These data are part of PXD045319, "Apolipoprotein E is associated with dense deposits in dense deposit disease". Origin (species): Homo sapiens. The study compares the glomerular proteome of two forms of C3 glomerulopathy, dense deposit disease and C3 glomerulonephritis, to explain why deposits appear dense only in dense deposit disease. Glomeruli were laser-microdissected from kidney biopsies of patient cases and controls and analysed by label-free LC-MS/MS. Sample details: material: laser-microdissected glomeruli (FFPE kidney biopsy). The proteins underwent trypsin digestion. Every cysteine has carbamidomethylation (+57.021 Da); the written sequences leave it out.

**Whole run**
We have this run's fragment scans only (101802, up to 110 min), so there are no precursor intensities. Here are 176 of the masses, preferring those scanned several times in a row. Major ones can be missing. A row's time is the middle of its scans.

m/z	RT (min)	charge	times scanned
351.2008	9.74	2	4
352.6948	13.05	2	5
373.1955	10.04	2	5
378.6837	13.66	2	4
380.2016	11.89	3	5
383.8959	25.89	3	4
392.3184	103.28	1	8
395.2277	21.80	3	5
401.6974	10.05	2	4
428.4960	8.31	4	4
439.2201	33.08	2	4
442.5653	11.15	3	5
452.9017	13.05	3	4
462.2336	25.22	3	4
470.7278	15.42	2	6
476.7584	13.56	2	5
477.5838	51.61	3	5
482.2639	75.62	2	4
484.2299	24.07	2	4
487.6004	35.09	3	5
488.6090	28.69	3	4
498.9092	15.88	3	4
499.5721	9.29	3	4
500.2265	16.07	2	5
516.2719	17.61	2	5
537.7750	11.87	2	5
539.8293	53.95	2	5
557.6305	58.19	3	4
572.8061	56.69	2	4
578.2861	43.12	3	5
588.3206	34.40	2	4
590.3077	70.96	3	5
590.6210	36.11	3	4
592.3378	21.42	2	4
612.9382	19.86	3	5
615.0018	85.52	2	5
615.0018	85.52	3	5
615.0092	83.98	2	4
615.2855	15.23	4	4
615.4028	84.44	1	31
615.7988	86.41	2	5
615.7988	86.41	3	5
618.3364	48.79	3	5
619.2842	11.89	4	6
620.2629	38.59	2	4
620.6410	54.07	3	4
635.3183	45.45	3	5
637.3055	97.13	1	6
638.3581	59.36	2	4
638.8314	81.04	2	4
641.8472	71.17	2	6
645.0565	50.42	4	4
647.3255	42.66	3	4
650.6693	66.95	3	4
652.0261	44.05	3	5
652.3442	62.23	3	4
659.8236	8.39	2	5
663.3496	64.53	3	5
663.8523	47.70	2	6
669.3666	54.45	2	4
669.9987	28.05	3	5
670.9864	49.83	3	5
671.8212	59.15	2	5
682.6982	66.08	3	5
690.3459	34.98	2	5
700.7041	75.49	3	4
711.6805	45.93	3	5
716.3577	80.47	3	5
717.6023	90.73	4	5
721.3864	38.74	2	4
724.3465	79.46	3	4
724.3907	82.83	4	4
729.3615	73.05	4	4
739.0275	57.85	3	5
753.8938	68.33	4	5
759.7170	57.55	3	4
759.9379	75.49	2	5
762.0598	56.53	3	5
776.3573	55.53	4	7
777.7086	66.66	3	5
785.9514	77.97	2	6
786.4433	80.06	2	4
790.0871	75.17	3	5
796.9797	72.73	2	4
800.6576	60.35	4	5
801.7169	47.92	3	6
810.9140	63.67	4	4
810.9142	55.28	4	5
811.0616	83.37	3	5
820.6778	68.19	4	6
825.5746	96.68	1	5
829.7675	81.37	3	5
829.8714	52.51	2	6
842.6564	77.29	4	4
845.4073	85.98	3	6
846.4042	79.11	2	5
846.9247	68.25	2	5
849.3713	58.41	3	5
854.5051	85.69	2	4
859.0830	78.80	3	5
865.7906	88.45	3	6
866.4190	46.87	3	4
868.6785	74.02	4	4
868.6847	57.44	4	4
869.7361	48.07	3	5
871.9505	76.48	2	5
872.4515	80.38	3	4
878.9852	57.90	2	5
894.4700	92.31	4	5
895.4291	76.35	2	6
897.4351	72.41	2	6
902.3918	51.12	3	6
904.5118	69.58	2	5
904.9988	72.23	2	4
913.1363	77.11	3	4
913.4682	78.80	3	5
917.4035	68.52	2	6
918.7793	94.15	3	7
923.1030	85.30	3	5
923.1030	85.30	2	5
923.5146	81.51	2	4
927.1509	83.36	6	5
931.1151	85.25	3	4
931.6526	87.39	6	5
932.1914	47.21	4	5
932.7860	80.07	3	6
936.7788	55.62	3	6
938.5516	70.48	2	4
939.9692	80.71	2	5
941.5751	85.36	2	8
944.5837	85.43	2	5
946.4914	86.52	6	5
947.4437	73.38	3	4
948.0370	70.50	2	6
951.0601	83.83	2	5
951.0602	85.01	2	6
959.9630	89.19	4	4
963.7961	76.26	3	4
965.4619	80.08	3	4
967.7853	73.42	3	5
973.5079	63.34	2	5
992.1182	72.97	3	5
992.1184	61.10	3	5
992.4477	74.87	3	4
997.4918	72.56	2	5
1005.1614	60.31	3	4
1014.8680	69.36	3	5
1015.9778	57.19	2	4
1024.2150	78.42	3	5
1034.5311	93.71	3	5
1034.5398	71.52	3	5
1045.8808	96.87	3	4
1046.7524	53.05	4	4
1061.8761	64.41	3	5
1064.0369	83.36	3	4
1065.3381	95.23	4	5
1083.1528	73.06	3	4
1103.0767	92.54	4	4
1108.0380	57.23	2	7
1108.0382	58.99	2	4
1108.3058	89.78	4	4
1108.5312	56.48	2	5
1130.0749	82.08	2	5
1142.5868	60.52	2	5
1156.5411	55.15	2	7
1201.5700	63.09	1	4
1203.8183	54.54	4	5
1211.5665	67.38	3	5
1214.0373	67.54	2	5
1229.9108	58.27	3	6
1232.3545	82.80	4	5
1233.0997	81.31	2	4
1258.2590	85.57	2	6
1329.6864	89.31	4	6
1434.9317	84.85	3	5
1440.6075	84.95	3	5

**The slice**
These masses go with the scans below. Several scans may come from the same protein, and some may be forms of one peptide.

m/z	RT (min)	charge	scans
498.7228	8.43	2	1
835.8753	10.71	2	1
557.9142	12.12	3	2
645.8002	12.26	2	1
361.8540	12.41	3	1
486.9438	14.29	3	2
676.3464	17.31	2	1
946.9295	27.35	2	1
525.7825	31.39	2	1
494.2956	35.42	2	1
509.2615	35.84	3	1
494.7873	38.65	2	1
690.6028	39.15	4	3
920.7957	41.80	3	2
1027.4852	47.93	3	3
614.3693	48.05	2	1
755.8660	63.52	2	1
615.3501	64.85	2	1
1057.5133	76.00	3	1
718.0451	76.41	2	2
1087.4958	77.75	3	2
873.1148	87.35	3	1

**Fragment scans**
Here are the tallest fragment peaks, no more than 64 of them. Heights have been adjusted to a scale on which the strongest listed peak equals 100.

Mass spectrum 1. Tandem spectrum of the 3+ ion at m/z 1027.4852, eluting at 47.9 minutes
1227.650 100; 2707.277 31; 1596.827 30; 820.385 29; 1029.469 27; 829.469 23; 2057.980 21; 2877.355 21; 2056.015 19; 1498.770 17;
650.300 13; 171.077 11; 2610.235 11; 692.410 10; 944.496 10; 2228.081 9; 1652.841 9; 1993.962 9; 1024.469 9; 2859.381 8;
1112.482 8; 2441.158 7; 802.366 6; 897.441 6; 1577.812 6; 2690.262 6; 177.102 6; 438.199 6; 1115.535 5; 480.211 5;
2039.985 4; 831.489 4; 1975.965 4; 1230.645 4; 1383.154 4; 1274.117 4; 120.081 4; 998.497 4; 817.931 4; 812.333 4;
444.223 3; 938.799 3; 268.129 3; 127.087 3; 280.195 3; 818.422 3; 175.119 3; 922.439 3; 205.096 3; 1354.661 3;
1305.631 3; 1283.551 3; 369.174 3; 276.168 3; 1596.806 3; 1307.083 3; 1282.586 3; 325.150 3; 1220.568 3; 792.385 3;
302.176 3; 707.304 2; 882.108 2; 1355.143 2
Fragment matches: 175.119 [y1]; 276.168 [y2]; 692.410 [y6]; 829.469 [y7]; 944.496 [y8]; 1227.650 [y11]; 1498.770 [y14]; 1652.841 [y16]; 205.096 [b2]; 1024.469 [b11]; 1577.812 [y15-H2O]; 177.102 [a2]; 268.129 [P[Oxidation]GP internal]; 325.150 [GPP[Oxidation]G internal]; 480.211 [PPGP[Oxidation]D internal]; 120.081 [imm. F]
Suggested sequence: GFP[Oxidation]GPPGP[Oxidation]DGLP[Oxidation]GSM[Oxidation]GPP[Oxidation]GTPSVDHGFLVTR
Probability: 0.15
Competing matches: GFP[Oxidation]GP[Oxidation]PGPDGLP[Oxidation]GSM[Oxidation]GPP[Oxidation]GTPSVDHGFLVTR (0.15); something else (0.70)

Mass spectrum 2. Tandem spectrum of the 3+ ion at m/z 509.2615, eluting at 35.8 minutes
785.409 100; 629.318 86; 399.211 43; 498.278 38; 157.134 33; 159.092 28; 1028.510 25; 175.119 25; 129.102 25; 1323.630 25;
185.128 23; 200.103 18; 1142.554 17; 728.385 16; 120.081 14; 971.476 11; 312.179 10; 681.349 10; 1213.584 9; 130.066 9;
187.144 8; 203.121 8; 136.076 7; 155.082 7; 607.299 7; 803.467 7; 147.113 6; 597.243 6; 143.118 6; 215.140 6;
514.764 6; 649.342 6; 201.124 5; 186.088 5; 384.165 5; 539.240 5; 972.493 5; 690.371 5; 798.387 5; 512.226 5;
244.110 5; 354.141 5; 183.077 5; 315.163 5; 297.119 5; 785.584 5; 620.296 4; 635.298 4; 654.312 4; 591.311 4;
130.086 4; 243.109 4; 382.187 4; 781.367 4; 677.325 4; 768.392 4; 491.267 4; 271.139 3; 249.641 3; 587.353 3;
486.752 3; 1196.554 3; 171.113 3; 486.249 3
Fragment matches: 175.119 [y1]; 312.179 [y2]; 399.211 [y3]; 498.278 [y4]; 249.641 [y4^2]; 629.318 [y5]; 315.163 [y5^2]; 728.385 [y6]; 785.409 [y7]; 971.476 [y8]; 486.249 [y8^2]; 514.764 [y9^2]; 1142.554 [y10]; 1213.584 [y11]; 607.299 [y11^2]; 185.128 [b2]; 798.387 [b8]; 1028.510 [b10]; 382.187 [y3-NH3]; 768.392 [y7-NH3]; 1196.554 [y11-NH3]; 1323.630 [y12-H2O]; 781.367 [b8-NH3]; 157.134 [a2]; 186.088 [AN internal]; 200.103 [AQ internal]; 243.109 [ANG internal]; 244.110 [GW internal]; 271.139 [AQA internal]; 159.092 [imm. W]; 486.752 [y8^2 M+1]
Suggested sequence: LAQANGWGVMVSHR
Probability: 0.99

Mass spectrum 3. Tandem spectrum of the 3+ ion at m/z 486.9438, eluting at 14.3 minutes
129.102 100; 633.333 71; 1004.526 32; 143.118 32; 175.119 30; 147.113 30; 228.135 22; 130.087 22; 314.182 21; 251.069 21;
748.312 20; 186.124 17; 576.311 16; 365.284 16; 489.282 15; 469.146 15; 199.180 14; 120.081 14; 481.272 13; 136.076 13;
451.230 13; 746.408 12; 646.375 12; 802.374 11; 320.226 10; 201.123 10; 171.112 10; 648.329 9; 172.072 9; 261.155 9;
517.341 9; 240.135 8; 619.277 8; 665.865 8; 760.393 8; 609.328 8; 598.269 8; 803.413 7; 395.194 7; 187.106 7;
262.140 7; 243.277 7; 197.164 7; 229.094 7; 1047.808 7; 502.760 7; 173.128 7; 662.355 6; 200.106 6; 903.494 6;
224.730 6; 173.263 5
Fragment matches: 147.113 [y1]; 262.140 [y2]; 517.341 [y4]; 646.375 [y5]; 903.494 [y7]; 1004.526 [y8]; 502.760 [y8^2]; 609.328 [y10^2]; 665.865 [y11^2]; 129.102 [y1-H2O]; 130.087 [y1-NH3]; 481.272 [p-NH3^3]
Suggested sequence: KLNVTEQEK[Methyl]IDK
Probability: 0.85
Competing matches: something else (0.15)

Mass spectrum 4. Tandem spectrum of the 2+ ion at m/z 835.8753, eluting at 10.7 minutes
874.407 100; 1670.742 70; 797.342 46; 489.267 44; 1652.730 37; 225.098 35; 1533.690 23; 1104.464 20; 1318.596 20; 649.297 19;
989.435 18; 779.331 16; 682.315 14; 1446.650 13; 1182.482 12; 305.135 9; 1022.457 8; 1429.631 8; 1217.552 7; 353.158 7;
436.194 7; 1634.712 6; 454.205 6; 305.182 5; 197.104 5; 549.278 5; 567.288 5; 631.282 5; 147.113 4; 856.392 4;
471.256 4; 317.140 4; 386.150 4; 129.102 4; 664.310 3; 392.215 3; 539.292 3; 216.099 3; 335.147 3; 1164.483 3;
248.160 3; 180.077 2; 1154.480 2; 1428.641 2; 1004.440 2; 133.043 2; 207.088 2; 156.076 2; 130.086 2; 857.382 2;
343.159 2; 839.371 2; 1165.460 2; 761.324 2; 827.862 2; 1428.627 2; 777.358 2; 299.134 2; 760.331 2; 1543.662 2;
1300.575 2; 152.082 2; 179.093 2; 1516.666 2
Fragment matches: 147.113 [y1]; 248.160 [y2]; 305.182 [y3]; 392.215 [y4]; 489.267 [y5]; 649.297 [y6]; 777.358 [y7]; 874.407 [y8]; 989.435 [y9]; 1104.464 [y10]; 1217.552 [y11]; 1318.596 [y12]; 1446.650 [y13]; 1533.690 [y14]; 225.098 [b2]; 353.158 [b3]; 454.205 [b4]; 567.288 [b5]; 682.315 [b6]; 797.342 [b7]; 1022.457 [b9]; 1182.482 [b10]; 129.102 [y1-H2O]; 130.086 [y1-NH3]; 471.256 [y5-H2O]; 631.282 [y6-H2O]; 760.331 [y7-NH3]; 856.392 [y8-H2O]; 857.382 [y8-NH3]; 1300.575 [y12-H2O]; 1428.641 [y13-H2O]; 1429.631 [y13-NH3]; 1516.666 [y14-NH3]; 207.088 [b2-H2O]; 335.147 [b3-H2O]; 436.194 [b4-H2O]; 549.278 [b5-H2O]; 664.310 [b6-H2O]; 779.331 [b7-H2O]; 1004.440 [b9-H2O]; 1164.483 [b10-H2O]; 1165.460 [b10-NH3]; 197.104 [a2]; 539.292 [a5]; 1670.742 [p]; 216.099 [SQ internal]; 343.159 [PSGT internal]; 386.150 [PQC internal]; 133.043 [imm. C(cam)]
Suggested sequence: HSQTIDDPQCPSGTK
Probability: 0.99

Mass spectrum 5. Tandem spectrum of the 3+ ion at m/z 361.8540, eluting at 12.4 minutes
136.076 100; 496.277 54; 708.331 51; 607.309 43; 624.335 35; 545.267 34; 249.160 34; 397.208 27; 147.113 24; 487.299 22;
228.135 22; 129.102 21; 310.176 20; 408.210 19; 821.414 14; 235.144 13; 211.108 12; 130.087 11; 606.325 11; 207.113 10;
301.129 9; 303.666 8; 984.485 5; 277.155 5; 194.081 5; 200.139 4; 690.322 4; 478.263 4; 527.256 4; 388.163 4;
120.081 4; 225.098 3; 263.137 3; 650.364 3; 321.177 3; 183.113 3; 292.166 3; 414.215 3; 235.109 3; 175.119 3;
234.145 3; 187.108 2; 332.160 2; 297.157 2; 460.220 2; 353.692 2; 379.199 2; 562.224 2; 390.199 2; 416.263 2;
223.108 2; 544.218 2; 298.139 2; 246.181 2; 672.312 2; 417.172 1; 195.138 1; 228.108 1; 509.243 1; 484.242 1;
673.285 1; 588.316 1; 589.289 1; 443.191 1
Fragment matches: 147.113 [y1]; 234.145 [y2]; 321.177 [y3]; 408.210 [y4]; 545.267 [y5]; 708.331 [y6]; 821.414 [y7]; 984.485 [y8]; 263.137 [b2]; 129.102 [y1-H2O]; 130.087 [y1-NH3]; 390.199 [y4-H2O]; 527.256 [y5-H2O]; 690.322 [y6-H2O]; 460.220 [b8-H2O^2]; 235.144 [a2]; 225.098 [HS internal]; 249.160 [YI-CO internal]; 277.155 [YI internal]; 301.129 [YH internal]; 388.163 [YHS internal]; 414.215 [IYH internal]; 136.076 [imm. Y]
Suggested sequence: VYIYHSSSK
Probability: 0.99

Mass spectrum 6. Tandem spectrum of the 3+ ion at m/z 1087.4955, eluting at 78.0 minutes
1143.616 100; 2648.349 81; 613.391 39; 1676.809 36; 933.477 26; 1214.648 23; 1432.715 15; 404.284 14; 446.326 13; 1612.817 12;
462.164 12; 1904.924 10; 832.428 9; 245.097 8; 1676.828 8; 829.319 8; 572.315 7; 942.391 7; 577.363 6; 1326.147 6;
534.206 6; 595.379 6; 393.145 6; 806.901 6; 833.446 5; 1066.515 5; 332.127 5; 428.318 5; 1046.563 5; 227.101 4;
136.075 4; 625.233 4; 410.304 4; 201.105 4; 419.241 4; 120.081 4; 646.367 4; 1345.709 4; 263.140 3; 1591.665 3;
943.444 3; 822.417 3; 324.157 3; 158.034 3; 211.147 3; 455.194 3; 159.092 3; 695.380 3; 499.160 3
Fragment matches: 263.140 [y2]; 419.241 [y3]; 646.367 [y5]; 832.428 [y7]; 933.477 [y8]; 1046.563 [y9]; 1143.616 [y10]; 572.315 [y10^2]; 1214.648 [y11]; 1345.709 [y12]; 1432.715 [y13]; 1676.809 [y15]; 1904.924 [y17]; 393.145 [b3]; 829.319 [b6]; 942.391 [b7]; 1612.817 [y15-CH4SO]; 462.164 [b4-H2O]; 625.233 [b5-H2O]; 227.101 [PE internal]; 245.097 [PM[Oxidation] internal]; 324.157 [PEP internal]; 332.127 [PM[Oxidation]S internal]; 455.194 [PEPM internal]; 534.206 [PM[Oxidation]SMA internal]; 120.081 [imm. F]; 136.075 [imm. Y]; 159.092 [imm. W]
Suggested sequence: NDYSYWLSTPEPMPM[Oxidation]SMAPITGENIRPF
Probability: 0.50
Competing matches: NDYSYWLSTPEPMP[Oxidation]MSMAPITGENIRPF (0.45)

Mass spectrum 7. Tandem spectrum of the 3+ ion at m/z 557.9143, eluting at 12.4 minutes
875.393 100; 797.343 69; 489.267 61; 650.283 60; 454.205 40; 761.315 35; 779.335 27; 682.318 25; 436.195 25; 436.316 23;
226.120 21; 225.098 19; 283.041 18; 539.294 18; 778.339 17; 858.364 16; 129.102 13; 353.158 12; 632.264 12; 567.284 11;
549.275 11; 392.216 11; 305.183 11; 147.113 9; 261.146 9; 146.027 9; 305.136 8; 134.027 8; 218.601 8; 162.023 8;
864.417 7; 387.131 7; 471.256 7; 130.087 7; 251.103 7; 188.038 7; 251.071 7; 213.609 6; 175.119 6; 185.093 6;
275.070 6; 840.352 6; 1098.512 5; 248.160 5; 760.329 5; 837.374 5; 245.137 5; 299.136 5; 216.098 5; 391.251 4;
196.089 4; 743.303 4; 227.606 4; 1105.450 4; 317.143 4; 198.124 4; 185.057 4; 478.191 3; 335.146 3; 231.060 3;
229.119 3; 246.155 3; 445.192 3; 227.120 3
Against scan 4, this peptide measures about 0.99 Da heavier. Recurring here: scan 4's b5, b6, b7, y1, y2, y3, y4 and y5. Moved by the same mass: that scan's y7 to 778.339, y8 to 875.393, y10 to 1105.450.
Fragment matches: 147.113 [y1]; 248.160 [y2]; 305.183 [y3]; 392.216 [y4]; 489.267 [y5]; 245.137 [y5^2]; 778.339 [y7]; 875.393 [y8]; 1105.450 [y10]; 225.098 [b2]; 353.158 [b3]; 454.205 [b4]; 227.606 [b4^2]; 567.284 [b5]; 682.318 [b6]; 797.343 [b7]; 129.102 [y1-H2O]; 130.087 [y1-NH3]; 471.256 [y5-H2O]; 632.264 [y6-NH3]; 760.329 [y7-H2O]; 761.315 [y7-NH3]; 858.364 [y8-NH3]; 335.146 [b3-H2O]; 436.195 [b4-H2O]; 218.601 [b4-H2O^2]; 549.275 [b5-H2O]; 779.335 [b7-H2O]; 539.294 [a5]; 185.093 [PS internal]; 216.098 [SQ internal]; 229.119 [ID internal]; 231.060 [DD internal]; 299.136 [SQT-H2O internal]; 317.143 [SQT internal]; 387.131 [PQ[Deamidated]C internal]; 445.192 [TIDD internal]
Suggested sequence: HSQTIDDPQ[Deamidated]CPSGTK
Probability: 0.99

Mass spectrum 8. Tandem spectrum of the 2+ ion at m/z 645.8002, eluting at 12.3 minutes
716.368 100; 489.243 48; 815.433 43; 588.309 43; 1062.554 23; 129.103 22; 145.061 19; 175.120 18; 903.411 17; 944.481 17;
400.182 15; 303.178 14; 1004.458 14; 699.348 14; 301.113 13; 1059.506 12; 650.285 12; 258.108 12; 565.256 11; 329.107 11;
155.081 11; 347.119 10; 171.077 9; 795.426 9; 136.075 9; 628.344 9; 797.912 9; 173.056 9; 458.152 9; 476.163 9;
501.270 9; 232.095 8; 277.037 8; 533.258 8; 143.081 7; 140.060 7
Fragment matches: 175.120 [y1]; 303.178 [y2]; 489.243 [y4]; 588.309 [y5]; 716.368 [y6]; 815.433 [y7]; 944.481 [y8]; 1059.506 [y9]; 145.061 [b2]; 232.095 [b3]; 347.119 [b4]; 476.163 [b5]; 699.348 [y6-NH3]; 565.256 [y10-NH3^2]; 329.107 [b4-H2O]; 458.152 [b5-H2O]; 258.108 [Q[Deamidated]Q internal]
Suggested sequence: SGSDEVQVGQ[Deamidated]QR
Probability: 0.85
Competing matches: SGSDEVQVGQQ[Deamidated]R (0.10)

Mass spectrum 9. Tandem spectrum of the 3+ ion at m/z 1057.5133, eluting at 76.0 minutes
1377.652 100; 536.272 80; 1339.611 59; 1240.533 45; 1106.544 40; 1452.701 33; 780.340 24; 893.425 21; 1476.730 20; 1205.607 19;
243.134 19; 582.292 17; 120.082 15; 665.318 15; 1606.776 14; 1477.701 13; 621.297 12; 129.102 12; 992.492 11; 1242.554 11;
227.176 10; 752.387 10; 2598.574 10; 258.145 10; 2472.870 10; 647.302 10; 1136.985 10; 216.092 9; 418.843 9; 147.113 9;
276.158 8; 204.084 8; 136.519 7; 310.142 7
Fragment matches: 147.113 [y1]; 276.158 [y2]; 536.272 [y4]; 665.318 [y5]; 780.340 [y6]; 893.425 [y7]; 992.492 [y8]; 1106.544 [y9]; 1205.607 [y10]; 1377.652 [y12]; 1476.730 [y13]; 582.292 [b7]; 752.387 [b9]; 1240.533 [b13]; 1339.611 [b14]; 1452.701 [b15]; 129.102 [y1-H2O]; 258.145 [y2-H2O]; 647.302 [y5-H2O]; 621.297 [b8-H2O]; 227.176 [II internal]; 243.134 [LE internal]
Suggested sequence: GGPADLAGLEDEDVIIEVN[Deamidated]GVNVLDEPYEK
Probability: 0.90

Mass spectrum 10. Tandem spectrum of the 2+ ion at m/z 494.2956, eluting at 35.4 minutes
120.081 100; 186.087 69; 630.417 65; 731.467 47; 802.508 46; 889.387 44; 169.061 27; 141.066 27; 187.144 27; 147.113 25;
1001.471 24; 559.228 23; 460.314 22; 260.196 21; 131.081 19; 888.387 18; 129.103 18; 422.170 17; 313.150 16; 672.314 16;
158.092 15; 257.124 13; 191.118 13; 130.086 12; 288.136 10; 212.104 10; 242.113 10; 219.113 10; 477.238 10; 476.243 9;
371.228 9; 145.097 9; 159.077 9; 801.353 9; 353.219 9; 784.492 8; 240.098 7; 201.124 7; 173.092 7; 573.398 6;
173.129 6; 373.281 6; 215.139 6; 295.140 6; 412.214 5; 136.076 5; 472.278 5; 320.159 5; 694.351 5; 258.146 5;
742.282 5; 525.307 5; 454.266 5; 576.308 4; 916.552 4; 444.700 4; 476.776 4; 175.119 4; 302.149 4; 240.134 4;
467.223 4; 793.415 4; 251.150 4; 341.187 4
Fragment matches: 147.113 [y1]; 260.196 [y2]; 373.281 [y3]; 460.314 [y4]; 573.398 [y5]; 630.417 [y6]; 731.467 [y7]; 802.508 [y8]; 916.552 [y9]; 186.087 [b2]; 257.124 [b3]; 129.103 [y1-H2O]; 130.086 [y1-NH3]; 784.492 [y8-H2O]; 169.061 [b2-NH3]; 240.098 [b3-NH3]; 158.092 [a2]; 145.097 [AT-CO internal]; 173.092 [AT internal]; 173.129 [IS-CO internal]; 201.124 [IS internal]; 240.134 [GIS-H2O internal]; 258.146 [GIS internal]; 371.228 [GISL internal]
Suggested sequence: ANATGISLIK
Probability: 0.99
Likely interfering peptide: GTFATLSELHCDK/3 at m/z 493.57, with 159.077 [b2]; 422.170 [y3]; 559.228 [y4]; 672.314 [y5]; 801.353 [y6]; 888.387 [y7]; 1001.471 [y8]

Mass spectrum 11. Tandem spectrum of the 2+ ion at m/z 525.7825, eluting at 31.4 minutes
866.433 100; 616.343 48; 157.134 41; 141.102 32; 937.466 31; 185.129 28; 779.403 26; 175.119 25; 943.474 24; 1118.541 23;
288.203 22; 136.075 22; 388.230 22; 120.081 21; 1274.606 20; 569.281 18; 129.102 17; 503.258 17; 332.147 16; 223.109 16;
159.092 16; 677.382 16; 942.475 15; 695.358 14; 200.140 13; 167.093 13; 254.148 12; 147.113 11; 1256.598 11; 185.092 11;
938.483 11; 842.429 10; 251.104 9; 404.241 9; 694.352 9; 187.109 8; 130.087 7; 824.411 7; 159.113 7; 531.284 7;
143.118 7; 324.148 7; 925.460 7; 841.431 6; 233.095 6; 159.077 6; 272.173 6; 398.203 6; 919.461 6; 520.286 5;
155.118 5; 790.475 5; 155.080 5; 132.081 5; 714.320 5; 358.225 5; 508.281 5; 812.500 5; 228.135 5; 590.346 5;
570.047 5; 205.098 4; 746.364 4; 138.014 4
Fragment matches: 175.119 [y1]; 388.230 [y3]; 503.258 [y4]; 616.343 [y5]; 779.403 [y6]; 866.433 [y7]; 937.466 [y8]; 185.129 [b2]; 919.461 [y8-H2O]; 254.148 [b3-H2O]; 157.134 [a2]; 159.077 [AS internal]; 223.109 [SY-CO internal]; 251.104 [SY internal]; 136.075 [imm. Y]
Suggested sequence: LASYLDNVR
Probability: 0.99

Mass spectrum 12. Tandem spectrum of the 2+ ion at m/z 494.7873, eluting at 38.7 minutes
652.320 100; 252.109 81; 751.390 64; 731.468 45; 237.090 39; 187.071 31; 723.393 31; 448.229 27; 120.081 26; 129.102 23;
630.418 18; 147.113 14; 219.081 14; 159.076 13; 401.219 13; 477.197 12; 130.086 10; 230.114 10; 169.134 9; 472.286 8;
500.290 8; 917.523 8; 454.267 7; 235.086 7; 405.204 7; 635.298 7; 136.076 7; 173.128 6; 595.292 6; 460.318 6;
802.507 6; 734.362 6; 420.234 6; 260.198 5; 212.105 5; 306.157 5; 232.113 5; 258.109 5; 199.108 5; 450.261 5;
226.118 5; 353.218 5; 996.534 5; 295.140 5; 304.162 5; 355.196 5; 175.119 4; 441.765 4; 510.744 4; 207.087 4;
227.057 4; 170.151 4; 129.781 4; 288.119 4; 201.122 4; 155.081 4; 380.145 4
Against scan 10, this peptide measures about 0.98 Da heavier. Recurring here: scan 10's y1, y2, y4, y6, y7 and y8. Shifted by that mass: scan 10's b2 to 187.071, b3 to 258.109, y9 to 917.523.
Fragment matches: 147.113 [y1]; 260.198 [y2]; 460.318 [y4]; 630.418 [y6]; 731.468 [y7]; 802.507 [y8]; 917.523 [y9]; 187.071 [b2]; 258.109 [b3]; 129.102 [y1-H2O]; 130.086 [y1-NH3]; 450.261 [y9-H2O^2]; 159.076 [a2]; 230.114 [a3]; 288.119 [N[Deamidated]AT internal]
Suggested sequence: AN[Deamidated]ATGISLIK
Probability: 0.99

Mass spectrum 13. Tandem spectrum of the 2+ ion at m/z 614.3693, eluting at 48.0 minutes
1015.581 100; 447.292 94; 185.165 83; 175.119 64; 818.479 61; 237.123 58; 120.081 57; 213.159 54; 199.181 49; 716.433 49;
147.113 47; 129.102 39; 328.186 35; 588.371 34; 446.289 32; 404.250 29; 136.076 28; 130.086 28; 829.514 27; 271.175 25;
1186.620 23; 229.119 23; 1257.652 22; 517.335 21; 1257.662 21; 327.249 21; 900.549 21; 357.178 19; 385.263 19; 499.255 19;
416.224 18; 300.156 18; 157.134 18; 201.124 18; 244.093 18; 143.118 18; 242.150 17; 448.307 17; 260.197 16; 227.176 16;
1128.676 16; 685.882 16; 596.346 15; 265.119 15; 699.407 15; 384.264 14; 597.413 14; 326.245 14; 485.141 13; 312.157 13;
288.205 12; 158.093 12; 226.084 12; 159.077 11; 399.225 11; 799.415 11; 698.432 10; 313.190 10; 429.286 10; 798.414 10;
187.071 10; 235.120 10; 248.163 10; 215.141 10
Fragment matches: 147.113 [y1]; 248.163 [y2]; 404.250 [y3]; 517.335 [y4]; 588.371 [y5]; 716.433 [y6]; 829.514 [y7]; 900.549 [y8]; 1015.581 [y9]; 213.159 [b2]; 328.186 [b3]; 399.225 [b4]; 129.102 [y1-H2O]; 130.086 [y1-NH3]; 699.407 [y6-NH3]; 185.165 [a2]; 300.156 [LDA internal]
Suggested sequence: VLDALQAIK[Formyl]TK
Probability: 0.90

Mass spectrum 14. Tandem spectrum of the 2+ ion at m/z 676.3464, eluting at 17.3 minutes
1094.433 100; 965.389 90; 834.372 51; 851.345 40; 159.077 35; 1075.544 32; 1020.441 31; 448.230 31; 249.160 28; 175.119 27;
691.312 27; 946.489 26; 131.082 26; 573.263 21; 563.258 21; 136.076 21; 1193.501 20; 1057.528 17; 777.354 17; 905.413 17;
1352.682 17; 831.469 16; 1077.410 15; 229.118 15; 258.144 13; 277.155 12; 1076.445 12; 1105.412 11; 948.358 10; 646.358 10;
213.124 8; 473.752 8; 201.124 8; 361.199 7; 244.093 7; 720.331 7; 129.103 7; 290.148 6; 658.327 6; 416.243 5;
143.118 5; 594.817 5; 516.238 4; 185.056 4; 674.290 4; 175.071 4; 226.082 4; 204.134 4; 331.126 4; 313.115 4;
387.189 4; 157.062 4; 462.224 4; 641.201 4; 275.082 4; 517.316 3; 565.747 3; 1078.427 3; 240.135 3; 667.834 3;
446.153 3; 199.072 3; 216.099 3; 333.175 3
Fragment matches: 175.119 [y1]; 517.316 [y4]; 646.358 [y5]; 831.469 [y7]; 416.243 [y7^2]; 946.489 [y8]; 473.752 [y8^2]; 1075.544 [y9]; 594.817 [y10^2]; 277.155 [b2]; 1057.528 [y9-H2O]; 249.160 [a2]; 667.834 [p-NH3^2]; 136.076 [imm. Y]
Suggested sequence: YLEN[Deamidated]GKETLQR
Probability: 0.99

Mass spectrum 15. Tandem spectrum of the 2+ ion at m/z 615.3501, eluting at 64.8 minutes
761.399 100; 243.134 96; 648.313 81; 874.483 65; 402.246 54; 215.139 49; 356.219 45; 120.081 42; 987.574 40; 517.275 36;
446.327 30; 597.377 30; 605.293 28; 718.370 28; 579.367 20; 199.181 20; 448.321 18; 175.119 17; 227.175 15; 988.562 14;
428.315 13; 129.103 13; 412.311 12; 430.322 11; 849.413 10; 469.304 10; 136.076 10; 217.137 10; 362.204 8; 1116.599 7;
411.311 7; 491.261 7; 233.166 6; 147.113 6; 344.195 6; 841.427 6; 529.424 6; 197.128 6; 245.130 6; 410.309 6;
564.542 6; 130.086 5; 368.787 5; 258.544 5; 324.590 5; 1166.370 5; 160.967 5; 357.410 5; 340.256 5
Fragment matches: 175.119 [y1]; 402.246 [y3]; 517.275 [y4]; 648.313 [y5]; 761.399 [y6]; 874.483 [y7]; 987.574 [y8]; 243.134 [b2]; 356.219 [b3]; 469.304 [b4]; 215.139 [a2]; 199.181 [LL-CO internal]; 217.137 [LM-CO internal]; 227.175 [LL internal]; 245.130 [LM internal]
Suggested sequence: LELLLMDNLR
Probability: 0.99

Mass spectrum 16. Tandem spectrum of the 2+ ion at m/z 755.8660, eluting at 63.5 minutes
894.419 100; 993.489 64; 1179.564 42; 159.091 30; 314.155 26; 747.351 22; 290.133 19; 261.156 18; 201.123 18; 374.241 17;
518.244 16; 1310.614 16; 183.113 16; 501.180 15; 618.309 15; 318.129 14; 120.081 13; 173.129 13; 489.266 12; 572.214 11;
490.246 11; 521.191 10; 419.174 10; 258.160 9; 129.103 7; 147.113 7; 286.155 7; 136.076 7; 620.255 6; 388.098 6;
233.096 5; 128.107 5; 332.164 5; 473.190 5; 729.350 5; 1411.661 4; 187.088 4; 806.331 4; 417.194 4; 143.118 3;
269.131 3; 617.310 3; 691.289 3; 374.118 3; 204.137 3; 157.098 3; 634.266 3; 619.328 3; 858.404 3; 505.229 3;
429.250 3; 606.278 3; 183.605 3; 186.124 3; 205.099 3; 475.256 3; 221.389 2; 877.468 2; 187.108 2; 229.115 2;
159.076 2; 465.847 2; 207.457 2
Fragment matches: 147.113 [y1]; 204.137 [y2]; 261.156 [y3]; 374.241 [y4]; 489.266 [y5]; 618.309 [y6]; 747.351 [y7]; 894.419 [y8]; 993.489 [y9]; 1179.564 [y10]; 1310.614 [y11]; 1411.661 [y12]; 201.123 [b2]; 332.164 [b3]; 518.244 [b4]; 617.310 [b5]; 129.103 [y1-H2O]; 186.124 [y2-H2O]; 187.108 [y2-NH3]; 729.350 [y7-H2O]; 183.113 [b2-H2O]; 314.155 [b3-H2O]; 173.129 [a2]; 490.246 [a4]; 205.099 [TM-CO internal]; 233.096 [TM internal]; 258.160 [WV-CO internal]; 286.155 [WV internal]; 290.133 [MW-CO internal]; 318.129 [MW internal]; 374.118 [EED internal]; 417.194 [MWV internal]; 419.174 [TMW internal]; 505.229 [VFEE internal]; 521.191 [FEED internal]; 120.081 [imm. F]; 159.091 [imm. W]
Suggested sequence: VTMWVFEEDIGGK
Probability: 0.99

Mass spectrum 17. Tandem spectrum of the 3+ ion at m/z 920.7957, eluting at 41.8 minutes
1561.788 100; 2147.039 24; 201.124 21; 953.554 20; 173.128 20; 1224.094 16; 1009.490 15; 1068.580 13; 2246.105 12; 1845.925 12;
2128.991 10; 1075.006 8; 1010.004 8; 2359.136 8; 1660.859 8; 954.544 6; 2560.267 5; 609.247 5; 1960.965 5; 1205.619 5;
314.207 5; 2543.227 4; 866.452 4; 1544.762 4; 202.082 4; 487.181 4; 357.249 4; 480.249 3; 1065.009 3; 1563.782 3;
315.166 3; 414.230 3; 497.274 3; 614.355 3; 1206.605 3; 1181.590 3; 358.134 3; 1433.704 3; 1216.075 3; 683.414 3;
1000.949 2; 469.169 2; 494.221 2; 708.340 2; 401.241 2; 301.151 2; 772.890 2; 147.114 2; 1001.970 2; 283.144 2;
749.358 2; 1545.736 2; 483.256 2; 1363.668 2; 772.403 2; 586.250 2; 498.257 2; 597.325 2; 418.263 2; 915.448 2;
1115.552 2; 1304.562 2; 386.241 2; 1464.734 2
Fragment matches: 147.114 [y1]; 357.249 [y3]; 683.414 [y6]; 953.554 [y8]; 1068.580 [y9]; 1205.619 [y10]; 1464.734 [y12]; 1561.788 [y13]; 1660.859 [y14]; 866.452 [y15^2]; 1845.925 [y16]; 1960.965 [y17]; 1009.490 [y18^2]; 2147.039 [y19]; 2246.105 [y20]; 1224.094 [y22^2]; 2560.267 [y23]; 201.124 [b2]; 314.207 [b3]; 401.241 [b4]; 614.355 [b6]; 915.448 [b9]; 1544.762 [y13-NH3]; 772.403 [y13-H2O^2]; 772.890 [y13-NH3^2]; 2128.991 [y19-H2O]; 1065.009 [y19-H2O^2]; 2543.227 [y23-NH3]; 497.274 [b5-H2O]; 498.257 [b5-NH3]; 597.325 [b6-NH3]; 1181.590 [b12-H2O]; 173.128 [a2]; 202.082 [SN internal]; 301.151 [SNV internal]; 315.166 [LSN internal]; 358.134 [GDNA internal]; 494.221 [PMQH internal]; 609.247 [PMQHN[Deamidated] internal]
Suggested sequence: SLLSNVEGDNAVPMQHN[Deamidated]NRPTQPLK
Probability: 0.85
Competing matches: SLLSNVEGDNAVPMQHNN[Deamidated]RPTQPLK (0.15)

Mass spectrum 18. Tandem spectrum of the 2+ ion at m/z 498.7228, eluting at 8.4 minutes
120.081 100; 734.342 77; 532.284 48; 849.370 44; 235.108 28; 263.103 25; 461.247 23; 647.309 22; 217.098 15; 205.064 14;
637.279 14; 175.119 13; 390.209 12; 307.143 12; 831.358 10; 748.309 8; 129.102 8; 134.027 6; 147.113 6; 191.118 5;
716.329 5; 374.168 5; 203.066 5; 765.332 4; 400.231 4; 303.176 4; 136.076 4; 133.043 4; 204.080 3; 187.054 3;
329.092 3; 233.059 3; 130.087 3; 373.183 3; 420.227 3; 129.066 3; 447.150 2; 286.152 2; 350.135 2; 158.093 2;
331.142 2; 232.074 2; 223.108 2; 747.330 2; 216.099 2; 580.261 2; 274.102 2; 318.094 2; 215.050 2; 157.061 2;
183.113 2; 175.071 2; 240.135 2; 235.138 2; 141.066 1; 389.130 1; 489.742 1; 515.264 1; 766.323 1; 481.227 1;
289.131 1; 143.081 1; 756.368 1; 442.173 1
Fragment matches: 175.119 [y1]; 303.176 [y2]; 390.209 [y3]; 461.247 [y4]; 532.284 [y5]; 647.309 [y6]; 734.342 [y7]; 849.370 [y8]; 263.103 [b2]; 350.135 [b3]; 158.093 [y1-NH3]; 286.152 [y2-NH3]; 373.183 [y3-NH3]; 716.329 [y7-H2O]; 831.358 [y8-H2O]; 447.150 [b4-H2O]; 235.108 [a2]; 143.081 [AA internal]; 175.071 [DS-CO internal]; 203.066 [DS internal]; 216.099 [SQ internal]; 274.102 [SDA internal]; 318.094 [DSD internal]; 389.130 [DSDA internal]; 120.081 [imm. F]
Suggested sequence: FDSDAASQR
Probability: 0.99

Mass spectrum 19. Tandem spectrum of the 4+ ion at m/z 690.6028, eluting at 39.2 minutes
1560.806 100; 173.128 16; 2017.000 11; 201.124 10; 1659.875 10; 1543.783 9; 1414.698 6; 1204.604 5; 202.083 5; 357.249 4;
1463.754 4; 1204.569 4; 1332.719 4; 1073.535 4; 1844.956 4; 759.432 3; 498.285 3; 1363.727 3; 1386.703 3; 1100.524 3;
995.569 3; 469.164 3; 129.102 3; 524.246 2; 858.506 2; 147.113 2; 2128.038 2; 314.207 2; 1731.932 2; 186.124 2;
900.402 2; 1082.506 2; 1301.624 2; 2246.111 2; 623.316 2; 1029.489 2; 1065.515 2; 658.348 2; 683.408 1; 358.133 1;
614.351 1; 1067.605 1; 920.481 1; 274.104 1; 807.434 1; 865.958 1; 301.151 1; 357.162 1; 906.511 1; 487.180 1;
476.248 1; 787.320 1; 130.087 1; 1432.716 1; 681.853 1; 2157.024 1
Compared with scan 17, this peptide measures about 0.98 Da lighter. Shared peaks include scan 17's b2, b3, b6, y1, y3 and y6. Moved by the same mass, divided by the ion's charge: scan 17's y9 to 1067.605, y12 to 1463.754, y13 to 1560.806, y14 to 1659.875, y15^2 to 865.958.
Fragment matches: 147.113 [y1]; 357.249 [y3]; 683.408 [y6]; 1067.605 [y9]; 1332.719 [y11]; 1463.754 [y12]; 1560.806 [y13]; 1659.875 [y14]; 865.958 [y15^2]; 1844.956 [y16]; 2017.000 [y18]; 1073.535 [y19^2]; 201.124 [b2]; 314.207 [b3]; 614.351 [b6]; 1029.489 [b10]; 1100.524 [b11]; 129.102 [y1-H2O]; 130.087 [y1-NH3]; 658.348 [y11-NH3^2]; 1543.783 [y13-NH3]; 2128.038 [y19-H2O]; 1082.506 [b11-H2O]; 2157.024 [b20-NH3]; 173.128 [a2]; 202.083 [SN internal]; 301.151 [SNV internal]; 357.162 [PMQ internal]
Suggested sequence: SLLSNVEGDNAVPMQHNNRPTQPLK
Probability: 0.99

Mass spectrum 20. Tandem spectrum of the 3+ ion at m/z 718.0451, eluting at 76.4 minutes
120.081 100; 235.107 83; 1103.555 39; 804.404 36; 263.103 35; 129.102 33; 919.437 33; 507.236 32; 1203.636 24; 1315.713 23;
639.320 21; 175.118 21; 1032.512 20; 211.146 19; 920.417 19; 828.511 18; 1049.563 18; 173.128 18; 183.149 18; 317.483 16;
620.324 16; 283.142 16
Fragment matches: 175.118 [y1]; 507.236 [y5]; 620.324 [y6]; 804.404 [y8]; 919.437 [y9]; 1032.512 [y10]; 1103.555 [y11]; 1315.713 [y13]; 263.103 [b2]; 1049.563 [b9]; 235.107 [a2]; 183.149 [PL-CO internal]; 211.146 [PL internal]; 120.081 [imm. F]
Suggested sequence: DFQPVLHLVALN[Deamidated]SPLSGGMR
Probability: 0.90

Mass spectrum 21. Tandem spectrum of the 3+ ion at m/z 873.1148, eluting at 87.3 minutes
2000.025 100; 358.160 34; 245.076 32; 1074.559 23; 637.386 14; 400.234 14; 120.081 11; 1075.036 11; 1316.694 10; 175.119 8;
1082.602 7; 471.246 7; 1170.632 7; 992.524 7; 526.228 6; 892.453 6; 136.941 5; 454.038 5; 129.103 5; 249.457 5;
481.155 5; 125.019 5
Fragment matches: 175.119 [y1]; 400.234 [y4]; 1082.602 [y11]; 1316.694 [y13]; 2000.025 [y19]; 245.076 [b2]; 358.160 [b3]; 471.246 [b4]; 120.081 [imm. F]
Suggested sequence: DELLFPSWEALFSGSEGPLK[Methyl]PGAR
Probability: 0.30
Competing matches: DELLFPSWEALFSGSE[Methyl]GPLKPGAR (0.10); something else (0.60)

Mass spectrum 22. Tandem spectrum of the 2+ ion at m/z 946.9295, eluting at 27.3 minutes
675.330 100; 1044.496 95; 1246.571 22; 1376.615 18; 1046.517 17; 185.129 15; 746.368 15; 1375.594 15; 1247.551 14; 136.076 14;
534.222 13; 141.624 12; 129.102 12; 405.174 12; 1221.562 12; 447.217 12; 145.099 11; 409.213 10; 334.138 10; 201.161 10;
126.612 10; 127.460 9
Fragment matches: 675.330 [y7]; 746.368 [y8]; 1044.496 [y11]; 1375.594 [y14]; 185.129 [b2]; 129.102 [y1-H2O]; 334.138 [AFD internal]; 405.174 [AFDA internal]
Suggested sequence: IAFDAESDPSNAPGSGTEK
Probability: 0.90

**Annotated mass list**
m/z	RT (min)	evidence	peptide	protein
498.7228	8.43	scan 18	FDSDAASQR	HLA-A
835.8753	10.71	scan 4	HSQTIDDPQCPSGTK	COL4A1
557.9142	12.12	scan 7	HSQTIDDPQ[Deamidated]CPSGTK	COL4A1
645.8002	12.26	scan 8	SGSDEVQVGQ[Deamidated]QR (site uncertain)	C3
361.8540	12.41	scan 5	VYIYHSSSK	ITGA3
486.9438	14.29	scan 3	KLNVTEQEK[Methyl]IDK	ENO1
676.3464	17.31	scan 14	YLEN[Deamidated]GKETLQR	HLA-A (or a close relative)
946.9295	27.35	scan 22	IAFDAESDPSNAPGSGTEK	ELMO2
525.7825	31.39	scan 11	LASYLDNVR	KRT28 (or a close relative), a contaminant
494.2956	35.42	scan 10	ANATGISLIK	GPD1
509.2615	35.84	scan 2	LAQANGWGVMVSHR	ENO1
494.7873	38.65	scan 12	AN[Deamidated]ATGISLIK	GPD1
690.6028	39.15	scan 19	SLLSNVEGDNAVPMQHNNRPTQPLK	CA1
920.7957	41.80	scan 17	SLLSNVEGDNAVPMQHN[Deamidated]NRPTQPLK (site uncertain)	CA1
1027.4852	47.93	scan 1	GFP[Oxidation]GPPGP[Oxidation]DGLP[Oxidation]GSM[Oxidation]GPP[Oxidation]GTPSVDHGFLVTR (only a guess)	COL4A1, if the peptide is right
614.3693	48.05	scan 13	VLDALQAIK[Formyl]TK	CA1
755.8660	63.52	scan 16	VTMWVFEEDIGGK	GPD1
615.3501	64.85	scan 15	LELLLMDNLR	ITGA3
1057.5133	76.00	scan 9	GGPADLAGLEDEDVIIEVN[Deamidated]GVNVLDEPYEK	PDZK1 (or a close relative)
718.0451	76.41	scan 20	DFQPVLHLVALN[Deamidated]SPLSGGMR	COL18A1
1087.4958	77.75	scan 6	NDYSYWLSTPEPMPM[Oxidation]SMAPITGENIRPF (site uncertain)	COL4A1
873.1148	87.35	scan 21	DELLFPSWEALFSGSEGPLK[Methyl]PGAR (only a guess)	COL18A1, if the peptide is right

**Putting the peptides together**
- Scans 2 and 3: 2 peptides of Alpha-enolase (ENO1, P06733). These scans cover residues 81-92 and 359-372 of its 434 residues.
- Scans 4, 6 and 7: 2 peptides of Collagen alpha-1(IV) chain (COL4A1, P02462). These scans cover residues 1451-1465 and 1517-1544 of its 1669 residues. Scan 1 may belong here too.
- Scans 5 and 15: 2 peptides of Integrin alpha-3 (ITGA3, P26006). These scans cover residues 399-407 and 553-562 of its 1051 residues.
- Scans 10, 12 and 16: 2 peptides of Glycerol-3-phosphate dehydrogenase [NAD(+)], cytoplasmic (GPD1, P21695). These scans cover residues 36-48 and 111-120 of its 349 residues.
- Scans 13, 17 and 19: 2 peptides of Carbonic anhydrase 1 (CA1, P00915). These scans cover residues 161-171 and 229-253 of its 261 residues.
- Scans 14 and 18: 2 peptides of HLA class I histocompatibility antigen, A alpha chain (HLA-A, P04439). These scans cover residues 60-68 and 195-205 of its 365 residues. 1 of the peptides could also come from a close relative.